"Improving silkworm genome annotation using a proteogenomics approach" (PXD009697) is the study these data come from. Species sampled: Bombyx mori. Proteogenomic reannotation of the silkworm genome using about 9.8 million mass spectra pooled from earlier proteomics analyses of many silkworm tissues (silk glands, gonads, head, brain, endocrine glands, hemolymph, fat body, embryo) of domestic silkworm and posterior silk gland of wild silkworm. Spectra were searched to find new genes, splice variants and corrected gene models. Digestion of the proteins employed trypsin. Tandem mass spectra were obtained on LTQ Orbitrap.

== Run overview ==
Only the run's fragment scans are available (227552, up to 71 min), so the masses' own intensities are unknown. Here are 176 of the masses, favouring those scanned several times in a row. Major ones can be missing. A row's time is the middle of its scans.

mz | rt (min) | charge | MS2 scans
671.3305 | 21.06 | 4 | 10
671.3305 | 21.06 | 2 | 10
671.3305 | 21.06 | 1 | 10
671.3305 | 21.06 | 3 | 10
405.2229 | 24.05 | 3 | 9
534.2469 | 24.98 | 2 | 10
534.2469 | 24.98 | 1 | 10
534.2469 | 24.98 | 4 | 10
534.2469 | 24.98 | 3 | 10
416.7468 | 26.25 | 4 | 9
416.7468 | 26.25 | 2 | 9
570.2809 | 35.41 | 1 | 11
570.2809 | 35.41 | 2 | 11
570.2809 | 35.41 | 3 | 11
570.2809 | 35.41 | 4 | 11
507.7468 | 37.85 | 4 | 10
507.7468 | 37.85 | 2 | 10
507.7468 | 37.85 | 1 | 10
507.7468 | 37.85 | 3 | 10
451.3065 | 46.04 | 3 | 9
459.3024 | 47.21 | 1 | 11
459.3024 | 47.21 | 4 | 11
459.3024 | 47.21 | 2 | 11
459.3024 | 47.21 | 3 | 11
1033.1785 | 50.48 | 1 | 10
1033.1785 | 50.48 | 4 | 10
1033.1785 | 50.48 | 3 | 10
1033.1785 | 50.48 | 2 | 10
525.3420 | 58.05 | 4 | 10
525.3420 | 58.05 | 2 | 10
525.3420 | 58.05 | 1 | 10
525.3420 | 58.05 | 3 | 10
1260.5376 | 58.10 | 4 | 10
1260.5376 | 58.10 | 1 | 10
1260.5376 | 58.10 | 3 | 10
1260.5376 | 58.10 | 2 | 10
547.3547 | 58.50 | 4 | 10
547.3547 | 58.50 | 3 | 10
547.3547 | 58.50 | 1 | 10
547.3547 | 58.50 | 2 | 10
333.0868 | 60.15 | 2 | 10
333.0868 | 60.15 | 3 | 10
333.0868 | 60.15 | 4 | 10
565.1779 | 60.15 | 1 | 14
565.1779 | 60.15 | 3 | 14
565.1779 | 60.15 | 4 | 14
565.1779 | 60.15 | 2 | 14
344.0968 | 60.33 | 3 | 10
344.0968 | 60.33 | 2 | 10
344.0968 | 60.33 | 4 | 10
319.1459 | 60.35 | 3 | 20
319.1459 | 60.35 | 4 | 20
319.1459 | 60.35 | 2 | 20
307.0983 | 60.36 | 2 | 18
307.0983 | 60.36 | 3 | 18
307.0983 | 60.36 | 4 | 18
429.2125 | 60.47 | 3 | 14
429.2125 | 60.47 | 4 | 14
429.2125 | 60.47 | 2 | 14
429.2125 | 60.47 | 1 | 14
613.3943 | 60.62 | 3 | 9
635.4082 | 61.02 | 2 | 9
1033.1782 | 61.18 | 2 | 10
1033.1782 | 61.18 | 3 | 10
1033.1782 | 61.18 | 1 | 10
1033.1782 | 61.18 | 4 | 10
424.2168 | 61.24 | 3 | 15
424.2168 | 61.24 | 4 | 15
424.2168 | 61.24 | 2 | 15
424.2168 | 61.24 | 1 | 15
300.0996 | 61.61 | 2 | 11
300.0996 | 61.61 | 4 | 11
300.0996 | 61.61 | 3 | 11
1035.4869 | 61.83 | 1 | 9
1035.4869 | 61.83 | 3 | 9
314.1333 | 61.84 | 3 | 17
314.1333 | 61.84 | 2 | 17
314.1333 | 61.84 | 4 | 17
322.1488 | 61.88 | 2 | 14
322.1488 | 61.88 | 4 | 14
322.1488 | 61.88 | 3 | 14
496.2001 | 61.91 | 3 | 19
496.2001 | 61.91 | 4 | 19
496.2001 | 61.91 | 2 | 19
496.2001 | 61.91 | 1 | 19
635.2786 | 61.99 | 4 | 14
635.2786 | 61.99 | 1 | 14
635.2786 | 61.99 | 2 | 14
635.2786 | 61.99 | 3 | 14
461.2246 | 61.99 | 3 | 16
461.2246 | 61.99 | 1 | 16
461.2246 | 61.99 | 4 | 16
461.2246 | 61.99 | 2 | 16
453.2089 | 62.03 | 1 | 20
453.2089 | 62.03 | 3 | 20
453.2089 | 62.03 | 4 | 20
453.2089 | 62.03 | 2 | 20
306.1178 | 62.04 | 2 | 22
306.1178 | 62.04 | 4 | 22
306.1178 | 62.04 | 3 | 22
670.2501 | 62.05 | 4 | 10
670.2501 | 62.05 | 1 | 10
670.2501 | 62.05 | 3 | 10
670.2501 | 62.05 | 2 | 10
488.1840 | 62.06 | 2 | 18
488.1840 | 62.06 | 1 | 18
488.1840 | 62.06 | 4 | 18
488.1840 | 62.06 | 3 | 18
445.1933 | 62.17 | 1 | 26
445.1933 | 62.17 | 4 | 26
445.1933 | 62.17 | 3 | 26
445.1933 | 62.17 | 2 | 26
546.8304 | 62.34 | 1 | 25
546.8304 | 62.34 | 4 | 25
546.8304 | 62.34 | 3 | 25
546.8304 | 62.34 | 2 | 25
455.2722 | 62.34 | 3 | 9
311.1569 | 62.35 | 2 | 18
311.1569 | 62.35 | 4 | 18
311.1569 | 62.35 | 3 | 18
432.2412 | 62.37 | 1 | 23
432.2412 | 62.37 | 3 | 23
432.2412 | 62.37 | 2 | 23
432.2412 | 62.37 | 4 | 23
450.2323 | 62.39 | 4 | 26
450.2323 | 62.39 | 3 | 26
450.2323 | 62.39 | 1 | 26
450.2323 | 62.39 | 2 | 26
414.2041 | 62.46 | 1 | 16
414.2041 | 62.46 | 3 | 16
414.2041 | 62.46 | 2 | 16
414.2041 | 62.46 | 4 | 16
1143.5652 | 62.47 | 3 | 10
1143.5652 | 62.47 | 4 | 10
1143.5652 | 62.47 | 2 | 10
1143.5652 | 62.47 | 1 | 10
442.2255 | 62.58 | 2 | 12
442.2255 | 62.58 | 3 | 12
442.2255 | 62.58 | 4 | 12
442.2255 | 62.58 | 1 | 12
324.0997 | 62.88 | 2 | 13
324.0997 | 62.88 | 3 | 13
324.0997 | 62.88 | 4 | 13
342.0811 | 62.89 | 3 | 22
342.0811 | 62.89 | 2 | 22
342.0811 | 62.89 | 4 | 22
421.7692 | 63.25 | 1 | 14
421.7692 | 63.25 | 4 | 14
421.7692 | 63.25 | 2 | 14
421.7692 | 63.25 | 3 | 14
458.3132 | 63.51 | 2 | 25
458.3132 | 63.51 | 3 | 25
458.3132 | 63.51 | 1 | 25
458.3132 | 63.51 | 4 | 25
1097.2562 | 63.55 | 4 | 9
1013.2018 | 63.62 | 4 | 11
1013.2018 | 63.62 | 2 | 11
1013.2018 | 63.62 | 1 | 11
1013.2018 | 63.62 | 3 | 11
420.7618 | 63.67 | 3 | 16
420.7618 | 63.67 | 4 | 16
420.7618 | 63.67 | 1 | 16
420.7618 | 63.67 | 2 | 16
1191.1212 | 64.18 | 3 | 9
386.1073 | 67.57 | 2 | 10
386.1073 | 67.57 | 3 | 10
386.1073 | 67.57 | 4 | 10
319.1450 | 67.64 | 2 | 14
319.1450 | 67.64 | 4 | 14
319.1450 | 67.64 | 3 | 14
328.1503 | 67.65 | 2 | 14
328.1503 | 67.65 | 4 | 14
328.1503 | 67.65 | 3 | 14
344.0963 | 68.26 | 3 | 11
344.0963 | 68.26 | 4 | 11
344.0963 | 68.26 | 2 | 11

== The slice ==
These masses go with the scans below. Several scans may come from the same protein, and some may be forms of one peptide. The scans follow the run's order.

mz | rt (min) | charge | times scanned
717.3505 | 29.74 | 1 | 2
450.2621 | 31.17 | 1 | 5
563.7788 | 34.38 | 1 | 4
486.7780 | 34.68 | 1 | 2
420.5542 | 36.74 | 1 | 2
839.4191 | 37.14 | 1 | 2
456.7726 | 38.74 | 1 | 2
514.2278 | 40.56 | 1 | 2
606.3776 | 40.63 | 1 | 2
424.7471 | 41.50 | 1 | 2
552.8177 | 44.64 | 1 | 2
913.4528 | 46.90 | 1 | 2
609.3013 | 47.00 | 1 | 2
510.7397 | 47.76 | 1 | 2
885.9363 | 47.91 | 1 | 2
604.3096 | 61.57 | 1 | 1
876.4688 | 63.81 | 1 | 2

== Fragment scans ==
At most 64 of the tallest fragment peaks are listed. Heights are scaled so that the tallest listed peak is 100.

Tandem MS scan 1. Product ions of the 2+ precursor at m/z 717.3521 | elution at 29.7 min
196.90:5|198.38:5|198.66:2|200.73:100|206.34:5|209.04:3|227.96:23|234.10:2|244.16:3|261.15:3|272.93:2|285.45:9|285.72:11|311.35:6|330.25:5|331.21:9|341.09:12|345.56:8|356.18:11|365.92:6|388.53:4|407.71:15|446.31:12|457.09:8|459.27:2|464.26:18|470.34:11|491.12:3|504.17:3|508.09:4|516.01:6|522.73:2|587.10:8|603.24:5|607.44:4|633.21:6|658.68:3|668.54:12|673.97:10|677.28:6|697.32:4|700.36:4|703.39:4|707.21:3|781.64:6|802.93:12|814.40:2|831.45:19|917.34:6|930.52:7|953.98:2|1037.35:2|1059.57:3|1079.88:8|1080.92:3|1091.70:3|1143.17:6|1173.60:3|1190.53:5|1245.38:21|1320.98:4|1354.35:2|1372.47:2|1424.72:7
Top candidate: C[+58.0055]VGGEVGATSSLAPK
ID confidence: very likely
Source protein: Large ribosomal subunit protein uL11 (RpL12, Q5UAS7)
Labelled peaks: 244.16 is y2 | 407.71 is y9-NH3 2+ | 504.17 is b5 | 603.24 is b6 | 703.39 is y7 | 831.45 is y9 | 930.52 is y10 | 1059.57 is y11 | 1173.60 is y13 | 1190.53 is b13

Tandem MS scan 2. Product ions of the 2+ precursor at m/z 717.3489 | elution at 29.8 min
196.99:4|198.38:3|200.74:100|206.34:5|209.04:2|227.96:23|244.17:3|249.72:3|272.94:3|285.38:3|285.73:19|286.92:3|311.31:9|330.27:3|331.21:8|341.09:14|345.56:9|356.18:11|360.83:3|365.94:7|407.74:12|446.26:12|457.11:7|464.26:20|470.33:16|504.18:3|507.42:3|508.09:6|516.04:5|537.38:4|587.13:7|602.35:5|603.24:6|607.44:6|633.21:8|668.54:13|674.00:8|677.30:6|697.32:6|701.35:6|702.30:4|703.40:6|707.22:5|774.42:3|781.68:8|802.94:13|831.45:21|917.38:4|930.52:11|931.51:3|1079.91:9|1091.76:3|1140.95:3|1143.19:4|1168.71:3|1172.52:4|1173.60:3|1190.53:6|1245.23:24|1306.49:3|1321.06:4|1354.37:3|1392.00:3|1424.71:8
The same precursor as scan 1 and at about the same time. Shared peaks include scan 1's b5, b6, b13, y2, y7, y9, y10 and y13.
Top candidate: C[+58.0055]VGGEVGATSSLAPK
ID confidence: very likely
Source protein: Large ribosomal subunit protein uL11 (RpL12, Q5UAS7)
Labelled peaks: 244.17 is y2 | 504.18 is b5 | 602.35 is y6 | 603.24 is b6 | 703.40 is y7 | 774.42 is y8 | 831.45 is y9 | 930.52 is y10 | 1172.52 is b13-H2O | 1173.60 is y13 | 1190.53 is b13

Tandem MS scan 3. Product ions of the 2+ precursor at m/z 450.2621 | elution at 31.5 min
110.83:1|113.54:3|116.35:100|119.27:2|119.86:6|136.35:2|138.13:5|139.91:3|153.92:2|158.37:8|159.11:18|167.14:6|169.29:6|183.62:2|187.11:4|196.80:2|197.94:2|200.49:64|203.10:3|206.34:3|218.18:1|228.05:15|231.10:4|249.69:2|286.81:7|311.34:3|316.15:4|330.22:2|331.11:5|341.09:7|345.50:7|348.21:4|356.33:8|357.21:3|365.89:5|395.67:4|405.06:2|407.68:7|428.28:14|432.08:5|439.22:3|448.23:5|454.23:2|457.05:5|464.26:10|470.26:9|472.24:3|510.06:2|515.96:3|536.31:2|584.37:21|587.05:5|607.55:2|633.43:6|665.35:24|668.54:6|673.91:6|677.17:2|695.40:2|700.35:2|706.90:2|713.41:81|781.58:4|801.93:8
Top candidate: SVEGVPLAK
ID confidence: very likely
Source protein: C-type lectin domain-containing protein (A0A8R2AJ94)
Labelled peaks: 159.11 is a2 | 187.11 is b2 | 316.15 is b3 | 348.21 is y7-H2O 2+ | 357.21 is y7 2+ | 428.28 is y4 | 454.23 is b5-H2O | 472.24 is b5 | 584.37 is y6 | 695.40 is y7-H2O | 713.41 is y7

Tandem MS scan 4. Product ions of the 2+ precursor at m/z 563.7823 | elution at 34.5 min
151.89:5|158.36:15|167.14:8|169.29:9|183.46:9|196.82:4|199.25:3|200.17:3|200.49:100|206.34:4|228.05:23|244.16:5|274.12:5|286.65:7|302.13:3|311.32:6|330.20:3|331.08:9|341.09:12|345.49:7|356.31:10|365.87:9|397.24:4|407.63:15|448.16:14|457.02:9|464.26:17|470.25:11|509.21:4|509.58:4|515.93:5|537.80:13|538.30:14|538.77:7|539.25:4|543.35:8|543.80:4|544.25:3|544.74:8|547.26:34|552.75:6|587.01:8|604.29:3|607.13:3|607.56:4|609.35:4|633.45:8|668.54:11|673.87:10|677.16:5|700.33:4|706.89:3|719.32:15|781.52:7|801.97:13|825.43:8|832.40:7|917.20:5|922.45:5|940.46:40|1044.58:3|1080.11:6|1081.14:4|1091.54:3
Top candidate: SVDSEYVLSK
ID confidence: long shot
Source protein: C-type lectin domain-containing protein (A0A8R2AJ94), if the peptide is right
Labelled peaks: 302.13 is b3 | 609.35 is y5 | 825.43 is y7 | 922.45 is y8-H2O | 940.46 is y8

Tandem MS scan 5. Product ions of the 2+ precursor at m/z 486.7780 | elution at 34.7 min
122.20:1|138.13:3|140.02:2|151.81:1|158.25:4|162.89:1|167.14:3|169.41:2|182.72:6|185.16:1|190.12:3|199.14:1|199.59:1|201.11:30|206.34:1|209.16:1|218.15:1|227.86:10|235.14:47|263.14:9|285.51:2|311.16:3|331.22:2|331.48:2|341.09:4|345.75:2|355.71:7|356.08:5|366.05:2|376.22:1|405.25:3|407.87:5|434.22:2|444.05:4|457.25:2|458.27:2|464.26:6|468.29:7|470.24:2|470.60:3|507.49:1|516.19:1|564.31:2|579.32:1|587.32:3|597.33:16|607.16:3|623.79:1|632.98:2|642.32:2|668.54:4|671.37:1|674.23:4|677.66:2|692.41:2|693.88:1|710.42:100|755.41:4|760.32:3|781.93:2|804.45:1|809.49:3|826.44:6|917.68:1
Top candidate: YVLEHLAK
ID confidence: near certain
Source protein: Putative hydroxypyruvate isomerase (hyi, B0FPE7)
Labelled peaks: 218.15 is y2 | 235.14 is a2 | 263.14 is b2 | 355.71 is y6 2+ | 376.22 is b3 | 405.25 is y7 2+ | 468.29 is y4 | 579.32 is y5-H2O | 597.33 is y5 | 642.32 is b5 | 692.41 is y6-H2O | 710.42 is y6 | 755.41 is b6 | 809.49 is y7 | 826.44 is b7

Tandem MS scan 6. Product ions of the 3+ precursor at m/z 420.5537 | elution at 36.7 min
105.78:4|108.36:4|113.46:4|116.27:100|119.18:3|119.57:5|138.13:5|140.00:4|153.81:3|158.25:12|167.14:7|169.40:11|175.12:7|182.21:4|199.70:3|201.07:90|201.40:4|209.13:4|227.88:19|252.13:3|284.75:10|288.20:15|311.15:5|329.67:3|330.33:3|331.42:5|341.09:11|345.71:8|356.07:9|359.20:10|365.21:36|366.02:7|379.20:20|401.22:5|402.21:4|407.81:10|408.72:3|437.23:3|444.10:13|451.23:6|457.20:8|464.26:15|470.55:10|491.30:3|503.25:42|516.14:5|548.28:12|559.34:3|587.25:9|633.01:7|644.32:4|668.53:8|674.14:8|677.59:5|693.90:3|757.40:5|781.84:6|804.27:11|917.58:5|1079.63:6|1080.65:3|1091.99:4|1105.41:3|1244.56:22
Top candidate: no peptide assigned

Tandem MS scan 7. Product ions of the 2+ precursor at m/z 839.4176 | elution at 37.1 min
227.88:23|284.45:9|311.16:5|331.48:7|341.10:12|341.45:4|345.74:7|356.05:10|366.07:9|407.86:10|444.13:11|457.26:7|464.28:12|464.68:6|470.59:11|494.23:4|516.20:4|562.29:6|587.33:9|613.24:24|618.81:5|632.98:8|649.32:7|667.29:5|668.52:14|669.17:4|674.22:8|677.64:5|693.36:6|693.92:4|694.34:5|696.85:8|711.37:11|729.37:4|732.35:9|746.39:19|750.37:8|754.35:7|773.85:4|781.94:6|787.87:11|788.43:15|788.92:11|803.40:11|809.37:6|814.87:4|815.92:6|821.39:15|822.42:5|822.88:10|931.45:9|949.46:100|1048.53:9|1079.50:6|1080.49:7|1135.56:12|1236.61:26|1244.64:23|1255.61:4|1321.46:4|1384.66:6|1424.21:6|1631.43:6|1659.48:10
Top candidate: GEVGVTSVPGKEDEFK
ID confidence: near certain
Source protein: Putative hydroxypyruvate isomerase (hyi, B0FPE7)
Labelled peaks: 562.29 is b12-NH3 2+ | 618.81 is y11 2+ | 667.29 is y5 | 696.85 is y13 2+ | 711.37 is b8-H2O | 729.37 is b8 | 746.39 is y14 2+ | 931.45 is y8-H2O | 949.46 is y8 | 1048.53 is y9 | 1135.56 is y10 | 1236.61 is y11 | 1255.61 is b13 | 1384.66 is b14

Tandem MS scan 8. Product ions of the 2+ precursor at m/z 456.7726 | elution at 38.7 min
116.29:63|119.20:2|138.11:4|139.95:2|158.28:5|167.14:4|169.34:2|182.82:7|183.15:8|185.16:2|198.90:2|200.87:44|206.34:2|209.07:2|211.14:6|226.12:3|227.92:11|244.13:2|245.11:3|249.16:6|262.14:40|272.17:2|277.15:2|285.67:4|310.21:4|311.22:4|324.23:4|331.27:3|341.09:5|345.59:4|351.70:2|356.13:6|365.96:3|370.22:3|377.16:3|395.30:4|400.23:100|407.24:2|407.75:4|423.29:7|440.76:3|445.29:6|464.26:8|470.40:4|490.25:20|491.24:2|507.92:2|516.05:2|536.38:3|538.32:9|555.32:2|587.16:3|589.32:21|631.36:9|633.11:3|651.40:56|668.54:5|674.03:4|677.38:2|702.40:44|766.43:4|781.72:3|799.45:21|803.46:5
Top candidate: LPVVQ(+0.98)VEK
ID confidence: very likely
Source protein: PCI domain-containing protein (101735320, A0A8R2G7Z2)
Labelled peaks: 183.15 is a2 | 211.14 is b2 | 310.21 is b3 | 351.70 is y6 2+ | 400.23 is y7 2+ | 538.32 is b5 | 702.40 is y6 | 766.43 is b7 | 799.45 is y7

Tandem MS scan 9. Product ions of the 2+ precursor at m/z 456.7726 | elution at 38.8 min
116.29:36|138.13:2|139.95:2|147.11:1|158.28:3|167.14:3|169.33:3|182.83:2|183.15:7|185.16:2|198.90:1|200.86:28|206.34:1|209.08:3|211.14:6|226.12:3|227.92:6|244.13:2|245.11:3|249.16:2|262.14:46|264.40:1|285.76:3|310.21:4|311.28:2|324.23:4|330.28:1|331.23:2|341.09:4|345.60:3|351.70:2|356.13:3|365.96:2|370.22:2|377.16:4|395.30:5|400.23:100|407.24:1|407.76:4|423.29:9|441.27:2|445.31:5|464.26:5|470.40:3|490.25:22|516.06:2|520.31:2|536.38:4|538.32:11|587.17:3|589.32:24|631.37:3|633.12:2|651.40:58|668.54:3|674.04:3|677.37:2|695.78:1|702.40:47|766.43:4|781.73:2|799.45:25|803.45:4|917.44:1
Same precursor as scan 8 and at about the same time. Shared peaks include scan 8's b2, b3, b5, b7, y6, y6 2+, y7 and y7 2+.
Top candidate: LPVVQ(+0.98)VEK
ID confidence: very likely
Source protein: PCI domain-containing protein (101735320, A0A8R2G7Z2)
Labelled peaks: 147.11 is y1 | 183.15 is a2 | 211.14 is b2 | 310.21 is b3 | 351.70 is y6 2+ | 400.23 is y7 2+ | 520.31 is b5-H2O | 538.32 is b5 | 702.40 is y6 | 766.43 is b7 | 799.45 is y7

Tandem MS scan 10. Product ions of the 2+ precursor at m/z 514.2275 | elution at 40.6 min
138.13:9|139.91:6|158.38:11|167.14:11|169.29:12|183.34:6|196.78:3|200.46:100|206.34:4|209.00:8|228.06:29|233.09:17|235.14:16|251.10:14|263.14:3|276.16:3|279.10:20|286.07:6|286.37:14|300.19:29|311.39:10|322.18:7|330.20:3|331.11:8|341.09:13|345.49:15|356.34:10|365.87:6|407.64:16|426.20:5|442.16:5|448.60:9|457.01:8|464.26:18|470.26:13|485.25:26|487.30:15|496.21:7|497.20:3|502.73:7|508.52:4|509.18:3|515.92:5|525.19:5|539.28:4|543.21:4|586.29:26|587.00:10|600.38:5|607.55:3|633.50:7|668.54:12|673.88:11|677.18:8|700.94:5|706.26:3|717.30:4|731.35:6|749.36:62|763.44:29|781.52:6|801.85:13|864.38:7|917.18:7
Top candidate: YDYTYFR
ID confidence: near certain
Source protein: a variant or close relative of C-type lectin domain-containing protein (A0A8R2AJ94)
Labelled peaks: 251.10 is a2 | 279.10 is b2 | 322.18 is y2 | 442.16 is b3 | 485.25 is y3 | 525.19 is b4-H2O | 543.21 is b4 | 586.29 is y4 | 706.26 is b5 | 731.35 is y5-H2O | 749.36 is y5 | 864.38 is y6

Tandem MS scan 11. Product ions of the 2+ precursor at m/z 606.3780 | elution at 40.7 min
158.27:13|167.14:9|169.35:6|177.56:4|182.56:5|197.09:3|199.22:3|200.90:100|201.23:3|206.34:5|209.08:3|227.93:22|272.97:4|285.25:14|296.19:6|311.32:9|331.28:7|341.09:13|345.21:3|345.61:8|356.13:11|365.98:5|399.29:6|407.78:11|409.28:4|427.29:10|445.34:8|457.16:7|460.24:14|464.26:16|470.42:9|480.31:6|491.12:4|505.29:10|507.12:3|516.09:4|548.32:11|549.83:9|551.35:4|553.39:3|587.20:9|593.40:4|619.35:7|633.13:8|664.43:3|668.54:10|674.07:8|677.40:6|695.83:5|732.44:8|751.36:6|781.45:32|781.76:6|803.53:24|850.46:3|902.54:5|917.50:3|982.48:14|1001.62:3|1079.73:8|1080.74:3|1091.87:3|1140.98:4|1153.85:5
Top candidate: IPVVALAPLYR
ID confidence: very likely
Source protein: Translation initiation factor eIF2B subunit beta (733083, Q0ZB80)
Labelled peaks: 409.28 is b4 | 480.31 is b5 | 548.32 is y4 | 549.83 is y10 2+ | 593.40 is b6 | 619.35 is y5 | 664.43 is b7 | 732.44 is y6 | 902.54 is y8 | 1001.62 is y9

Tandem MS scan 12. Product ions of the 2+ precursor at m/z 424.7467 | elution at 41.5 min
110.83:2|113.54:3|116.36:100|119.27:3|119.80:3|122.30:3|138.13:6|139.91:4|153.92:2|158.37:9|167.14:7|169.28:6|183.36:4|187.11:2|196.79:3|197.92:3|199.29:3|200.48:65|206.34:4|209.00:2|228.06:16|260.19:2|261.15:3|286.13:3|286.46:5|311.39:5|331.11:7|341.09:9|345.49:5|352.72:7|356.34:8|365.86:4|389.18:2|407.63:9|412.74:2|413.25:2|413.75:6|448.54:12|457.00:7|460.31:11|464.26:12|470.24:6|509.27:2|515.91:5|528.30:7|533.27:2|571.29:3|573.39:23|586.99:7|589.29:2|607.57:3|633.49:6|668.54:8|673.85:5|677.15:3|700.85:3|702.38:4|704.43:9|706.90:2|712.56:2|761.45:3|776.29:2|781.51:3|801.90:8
Top candidate: SGMLSLIK
ID confidence: very likely
Source protein: C-type lectin domain-containing protein (A0A8R2AJ94)
Labelled peaks: 260.19 is y2 | 352.72 is y6 2+ | 389.18 is b4 | 460.31 is y4 | 571.29 is b6-H2O | 573.39 is y5 | 589.29 is b6 | 702.38 is b7 | 704.43 is y6 | 761.45 is y7

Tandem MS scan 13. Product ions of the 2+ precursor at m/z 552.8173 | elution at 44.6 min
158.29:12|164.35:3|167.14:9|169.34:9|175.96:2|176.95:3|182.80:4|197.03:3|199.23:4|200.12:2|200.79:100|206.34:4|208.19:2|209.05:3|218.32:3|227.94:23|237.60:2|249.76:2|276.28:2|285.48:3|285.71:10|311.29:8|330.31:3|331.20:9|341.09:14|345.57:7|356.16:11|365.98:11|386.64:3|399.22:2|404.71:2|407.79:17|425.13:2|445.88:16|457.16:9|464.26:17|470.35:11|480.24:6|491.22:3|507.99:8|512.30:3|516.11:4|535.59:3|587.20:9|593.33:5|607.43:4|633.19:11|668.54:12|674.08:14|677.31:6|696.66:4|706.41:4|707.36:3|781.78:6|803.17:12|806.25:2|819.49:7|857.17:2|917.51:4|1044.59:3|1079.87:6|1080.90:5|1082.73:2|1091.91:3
Top candidate: DAVLLIFAN(+0.98)K
ID confidence: toss-up
Source protein: ADP-ribosylation factor (778456, Q2F6C7), if the peptide is right
Labelled peaks: 399.22 is b4 | 480.24 is y4 | 512.30 is b5 | 593.33 is y5 | 706.41 is y6 | 819.49 is y7

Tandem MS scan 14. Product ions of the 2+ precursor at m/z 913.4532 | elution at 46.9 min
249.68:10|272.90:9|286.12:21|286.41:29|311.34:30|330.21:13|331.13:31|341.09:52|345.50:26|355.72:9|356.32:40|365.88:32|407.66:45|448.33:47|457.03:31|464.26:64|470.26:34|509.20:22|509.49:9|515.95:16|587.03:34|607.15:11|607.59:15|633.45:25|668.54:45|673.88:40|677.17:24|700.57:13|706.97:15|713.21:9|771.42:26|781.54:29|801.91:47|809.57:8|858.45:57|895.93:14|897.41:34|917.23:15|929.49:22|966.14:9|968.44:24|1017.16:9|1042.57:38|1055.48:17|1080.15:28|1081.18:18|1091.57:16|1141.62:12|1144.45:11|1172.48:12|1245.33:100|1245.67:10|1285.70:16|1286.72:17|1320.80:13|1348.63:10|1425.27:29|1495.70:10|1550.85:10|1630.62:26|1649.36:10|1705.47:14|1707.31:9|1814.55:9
Top candidate: C[+58.0055]HLEGSVLASPLDDALK
ID confidence: very likely
Source protein: C-type lectin domain-containing protein (A0A8R2AJ94)
Labelled peaks: 771.42 is y7 | 858.45 is y8 | 897.41 is b8 | 929.49 is y9 | 968.44 is b9 | 1042.57 is y10 | 1055.48 is b10 | 1141.62 is y11 | 1285.70 is y13

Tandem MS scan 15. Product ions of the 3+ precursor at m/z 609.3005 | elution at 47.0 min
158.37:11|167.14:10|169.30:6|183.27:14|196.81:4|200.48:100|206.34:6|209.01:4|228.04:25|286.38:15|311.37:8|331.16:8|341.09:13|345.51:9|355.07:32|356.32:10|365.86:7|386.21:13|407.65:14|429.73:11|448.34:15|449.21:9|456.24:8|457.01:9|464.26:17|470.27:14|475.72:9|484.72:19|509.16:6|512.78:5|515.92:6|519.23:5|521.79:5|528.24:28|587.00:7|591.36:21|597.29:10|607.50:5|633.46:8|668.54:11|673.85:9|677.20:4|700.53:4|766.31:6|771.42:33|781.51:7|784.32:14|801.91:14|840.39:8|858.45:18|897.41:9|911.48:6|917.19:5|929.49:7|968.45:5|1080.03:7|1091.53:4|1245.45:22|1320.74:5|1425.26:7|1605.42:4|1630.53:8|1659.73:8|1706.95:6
Same neutral mass as scan 14, at another charge and at about the same time. Shared peaks include scan 14's b8, b9, y7, y8 and y9.
Top candidate: C[+58.0055]HLEGSVLASPLDDALK
ID confidence: likely
Source protein: C-type lectin domain-containing protein (A0A8R2AJ94), if the peptide is right
Labelled peaks: 386.21 is y7 2+ | 429.73 is y8 2+ | 449.21 is b8 2+ | 456.24 is y9-H2O 2+ | 475.72 is b9-H2O 2+ | 484.72 is b9 2+ | 512.78 is y10-H2O 2+ | 519.23 is b10-H2O 2+ | 521.79 is y10 2+ | 528.24 is b10 2+ | 766.31 is b7-H2O | 771.42 is y7 | 784.32 is b7 | 840.39 is b16 2+ | 858.45 is y8 | 897.41 is b8 | 911.48 is y9-H2O | 929.49 is y9 | 968.45 is b9

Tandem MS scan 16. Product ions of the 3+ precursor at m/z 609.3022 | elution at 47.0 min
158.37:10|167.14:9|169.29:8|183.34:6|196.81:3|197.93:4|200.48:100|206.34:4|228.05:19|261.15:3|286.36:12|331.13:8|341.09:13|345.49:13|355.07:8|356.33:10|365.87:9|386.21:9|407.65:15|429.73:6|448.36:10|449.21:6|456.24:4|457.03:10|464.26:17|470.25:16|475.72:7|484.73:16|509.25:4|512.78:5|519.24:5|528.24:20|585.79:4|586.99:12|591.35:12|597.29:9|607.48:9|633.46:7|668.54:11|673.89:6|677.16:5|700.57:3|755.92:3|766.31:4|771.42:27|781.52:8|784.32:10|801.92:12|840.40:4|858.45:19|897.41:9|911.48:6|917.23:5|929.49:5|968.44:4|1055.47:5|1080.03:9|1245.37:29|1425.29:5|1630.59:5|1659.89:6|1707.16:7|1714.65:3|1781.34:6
The same neutral mass as scan 14, at another charge and at about the same time. The peaks in common include that scan's b8, b9, b10, y7, y8 and y9.
Top candidate: C[+58.0055]HLEGSVLASPLDDALK
ID confidence: likely
Source protein: C-type lectin domain-containing protein (A0A8R2AJ94), if the peptide is right
Labelled peaks: 386.21 is y7 2+ | 429.73 is y8 2+ | 449.21 is b8 2+ | 456.24 is y9-H2O 2+ | 475.72 is b9-H2O 2+ | 484.73 is b9 2+ | 512.78 is y10-H2O 2+ | 519.24 is b10-H2O 2+ | 528.24 is b10 2+ | 766.31 is b7-H2O | 771.42 is y7 | 784.32 is b7 | 840.40 is b16 2+ | 858.45 is y8 | 897.41 is b8 | 911.48 is y9-H2O | 929.49 is y9 | 968.44 is b9 | 1055.47 is b10

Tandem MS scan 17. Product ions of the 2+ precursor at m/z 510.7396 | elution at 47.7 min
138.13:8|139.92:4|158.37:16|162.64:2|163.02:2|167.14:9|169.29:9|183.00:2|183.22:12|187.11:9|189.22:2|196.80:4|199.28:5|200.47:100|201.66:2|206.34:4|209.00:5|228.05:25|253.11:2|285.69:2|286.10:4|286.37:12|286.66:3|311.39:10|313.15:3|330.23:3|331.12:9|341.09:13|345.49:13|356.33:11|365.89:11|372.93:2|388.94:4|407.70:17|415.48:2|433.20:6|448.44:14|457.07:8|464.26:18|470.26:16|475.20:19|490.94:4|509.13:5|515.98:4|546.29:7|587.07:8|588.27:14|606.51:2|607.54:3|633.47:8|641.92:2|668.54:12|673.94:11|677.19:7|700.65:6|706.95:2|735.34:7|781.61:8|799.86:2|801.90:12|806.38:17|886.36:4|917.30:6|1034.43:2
Top candidate: DVAFIGFHD
ID confidence: likely
Source protein: C-type lectin domain-containing protein (A0A8R2AJ94), if the peptide is right
Labelled peaks: 187.11 is a2 | 433.20 is b4 | 546.29 is b5 | 588.27 is y5 | 735.34 is y6 | 806.38 is y7

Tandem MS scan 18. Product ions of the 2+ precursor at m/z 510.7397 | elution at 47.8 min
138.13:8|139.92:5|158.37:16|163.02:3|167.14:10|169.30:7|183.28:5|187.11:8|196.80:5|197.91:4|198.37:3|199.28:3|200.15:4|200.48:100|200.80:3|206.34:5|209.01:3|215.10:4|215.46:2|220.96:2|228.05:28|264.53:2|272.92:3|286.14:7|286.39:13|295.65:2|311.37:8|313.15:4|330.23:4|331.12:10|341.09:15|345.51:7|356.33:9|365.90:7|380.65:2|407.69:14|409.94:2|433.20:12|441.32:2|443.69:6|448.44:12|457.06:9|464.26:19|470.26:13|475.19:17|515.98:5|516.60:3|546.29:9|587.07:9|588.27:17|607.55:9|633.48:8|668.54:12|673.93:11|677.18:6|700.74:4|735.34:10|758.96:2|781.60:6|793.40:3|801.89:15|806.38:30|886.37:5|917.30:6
Top candidate: DVAFIGFHD
ID confidence: near certain
Source protein: C-type lectin domain-containing protein (A0A8R2AJ94)
Labelled peaks: 187.11 is a2 | 215.10 is b2 | 433.20 is b4 | 475.19 is y4 | 546.29 is b5 | 588.27 is y5 | 735.34 is y6 | 806.38 is y7

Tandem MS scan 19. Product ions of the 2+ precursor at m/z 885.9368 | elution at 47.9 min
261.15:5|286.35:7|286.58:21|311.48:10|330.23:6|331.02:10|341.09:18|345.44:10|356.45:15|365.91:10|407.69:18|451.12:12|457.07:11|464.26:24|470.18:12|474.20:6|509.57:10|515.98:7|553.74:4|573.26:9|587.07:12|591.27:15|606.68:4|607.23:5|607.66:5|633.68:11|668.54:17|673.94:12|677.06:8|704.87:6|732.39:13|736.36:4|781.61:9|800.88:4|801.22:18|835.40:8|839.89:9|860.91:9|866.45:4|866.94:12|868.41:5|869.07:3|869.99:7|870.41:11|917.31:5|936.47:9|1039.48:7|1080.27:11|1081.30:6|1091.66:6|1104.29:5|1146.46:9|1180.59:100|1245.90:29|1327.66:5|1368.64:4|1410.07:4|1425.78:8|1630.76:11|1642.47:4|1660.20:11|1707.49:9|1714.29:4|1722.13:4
Top candidate: AVESGFPFGFSLEQ(+0.98)VR
ID confidence: very likely
Source protein: Putative hydroxypyruvate isomerase (hyi, B0FPE7)
Labelled peaks: 573.26 is b6-H2O | 591.27 is b6 | 732.39 is y6 | 736.36 is y13 2+ | 800.88 is y14 2+ | 835.40 is b8 | 936.47 is y8 | 1039.48 is b10 | 1180.59 is y10 | 1327.66 is y11 | 1368.64 is b13

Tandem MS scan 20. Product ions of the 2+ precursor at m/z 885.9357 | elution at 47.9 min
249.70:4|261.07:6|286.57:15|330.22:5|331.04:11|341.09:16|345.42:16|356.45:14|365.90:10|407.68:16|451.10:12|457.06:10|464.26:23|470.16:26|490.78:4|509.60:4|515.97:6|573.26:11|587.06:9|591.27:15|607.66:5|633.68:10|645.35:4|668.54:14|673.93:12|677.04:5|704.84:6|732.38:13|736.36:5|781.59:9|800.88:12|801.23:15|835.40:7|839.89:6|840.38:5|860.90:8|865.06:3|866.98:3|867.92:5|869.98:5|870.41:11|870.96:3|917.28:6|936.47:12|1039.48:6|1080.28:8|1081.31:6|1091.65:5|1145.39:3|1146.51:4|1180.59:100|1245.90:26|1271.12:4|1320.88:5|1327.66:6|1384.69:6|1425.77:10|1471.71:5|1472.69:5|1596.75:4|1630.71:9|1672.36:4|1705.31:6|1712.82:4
The same precursor as scan 19 and at about the same time. Shared peaks include scan 19's b8, b10, y6, y8, y10, y11, y13 2+ and y14 2+.
Top candidate: AVESGFPFGFSLEQ(+0.98)VR
ID confidence: very likely
Source protein: Putative hydroxypyruvate isomerase (hyi, B0FPE7)
Labelled peaks: 573.26 is b6-H2O | 591.27 is b6 | 645.35 is y5 | 732.38 is y6 | 736.36 is y13 2+ | 800.88 is y14 2+ | 835.40 is b8 | 936.47 is y8 | 1039.48 is b10 | 1180.59 is y10 | 1327.66 is y11 | 1384.69 is y12 | 1471.71 is y13 | 1596.75 is b15

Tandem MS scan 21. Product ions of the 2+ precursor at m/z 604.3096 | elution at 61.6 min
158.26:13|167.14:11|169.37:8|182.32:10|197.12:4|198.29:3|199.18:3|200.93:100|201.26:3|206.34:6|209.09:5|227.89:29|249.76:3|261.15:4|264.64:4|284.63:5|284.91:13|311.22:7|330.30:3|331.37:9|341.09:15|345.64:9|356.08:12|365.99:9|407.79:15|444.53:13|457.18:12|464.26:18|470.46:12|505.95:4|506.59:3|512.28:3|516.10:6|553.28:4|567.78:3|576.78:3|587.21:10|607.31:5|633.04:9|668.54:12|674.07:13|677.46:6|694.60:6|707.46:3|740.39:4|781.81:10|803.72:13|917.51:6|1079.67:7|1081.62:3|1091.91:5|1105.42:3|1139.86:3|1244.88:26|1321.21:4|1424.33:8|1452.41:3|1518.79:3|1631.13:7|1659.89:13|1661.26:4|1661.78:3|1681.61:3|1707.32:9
Top candidate: none found

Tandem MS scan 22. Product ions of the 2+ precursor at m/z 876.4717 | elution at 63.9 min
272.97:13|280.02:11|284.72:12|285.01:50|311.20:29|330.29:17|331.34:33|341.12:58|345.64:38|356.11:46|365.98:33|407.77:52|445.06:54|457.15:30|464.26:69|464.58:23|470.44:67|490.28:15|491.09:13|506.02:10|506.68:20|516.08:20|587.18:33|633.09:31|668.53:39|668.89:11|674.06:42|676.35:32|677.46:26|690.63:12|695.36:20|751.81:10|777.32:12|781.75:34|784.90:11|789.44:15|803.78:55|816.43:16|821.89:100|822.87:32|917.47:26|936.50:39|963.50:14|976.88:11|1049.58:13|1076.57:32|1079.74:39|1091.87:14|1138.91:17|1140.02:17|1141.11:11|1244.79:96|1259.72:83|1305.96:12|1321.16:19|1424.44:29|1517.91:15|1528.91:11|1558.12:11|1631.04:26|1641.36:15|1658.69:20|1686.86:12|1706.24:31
Top candidate: AIC[+58.0055]FPILFLGETEIK
ID confidence: very likely
Source protein: Glutathione S-transferase (101746194, Q2F690)
Labelled peaks: 490.28 is y4 | 676.35 is y6 | 789.44 is y7 | 816.43 is b7 | 936.50 is y8 | 963.50 is b8 | 1049.58 is y9 | 1076.57 is b9 | 1259.72 is y11

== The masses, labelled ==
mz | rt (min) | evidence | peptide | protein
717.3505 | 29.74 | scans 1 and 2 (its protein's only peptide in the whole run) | C[+58.0055]VGGEVGATSSLAPK | RpL12 (rests on one peptide)
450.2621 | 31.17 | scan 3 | SVEGVPLAK | C-type lectin domain-containing protein (A0A8R2AJ94)
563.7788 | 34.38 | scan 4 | SVDSEYVLSK (only a guess) | C-type lectin domain-containing protein (A0A8R2AJ94), if the peptide is right
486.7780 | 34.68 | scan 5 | YVLEHLAK | hyi
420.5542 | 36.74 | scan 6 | unknown | -
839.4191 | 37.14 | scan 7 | GEVGVTSVPGKEDEFK | hyi
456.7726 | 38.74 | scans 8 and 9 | LPVVQ(+0.98)VEK | PCI domain-containing protein (A0A8R2G7Z2)
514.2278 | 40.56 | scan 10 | YDYTYFR | a variant or close relative of C-type lectin domain-containing protein (A0A8R2AJ94)
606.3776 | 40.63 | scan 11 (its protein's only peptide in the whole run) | IPVVALAPLYR | Translation initiation factor eIF2B subunit beta (Q0ZB80) (rests on one peptide)
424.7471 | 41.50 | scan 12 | SGMLSLIK | C-type lectin domain-containing protein (A0A8R2AJ94)
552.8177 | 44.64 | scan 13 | DAVLLIFAN(+0.98)K (uncertain) | ADP-ribosylation factor (Q2F6C7), if the peptide is right
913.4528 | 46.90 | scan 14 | C[+58.0055]HLEGSVLASPLDDALK | C-type lectin domain-containing protein (A0A8R2AJ94)
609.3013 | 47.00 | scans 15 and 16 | C[+58.0055]HLEGSVLASPLDDALK (uncertain) | C-type lectin domain-containing protein (A0A8R2AJ94), if the peptide is right
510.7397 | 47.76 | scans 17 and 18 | DVAFIGFHD | C-type lectin domain-containing protein (A0A8R2AJ94)
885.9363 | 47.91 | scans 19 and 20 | AVESGFPFGFSLEQ(+0.98)VR | hyi
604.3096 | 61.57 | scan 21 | unknown | -
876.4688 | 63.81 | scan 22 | AIC[+58.0055]FPILFLGETEIK | Glutathione S-transferase (Q2F690)

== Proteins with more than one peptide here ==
- Scans 3, 10, 12, 14 and 18: 5 peptides of C-type lectin domain-containing protein (A0A8R2AJ94) or of its close relatives. Scans 4, 15, 16 and 17 may belong here too.
- Scans 5, 7, 19 and 20: 3 peptides of Putative hydroxypyruvate isomerase (hyi, B0FPE7). These scans cover residues 31-46, 69-84 and 222-229 of its 260 residues.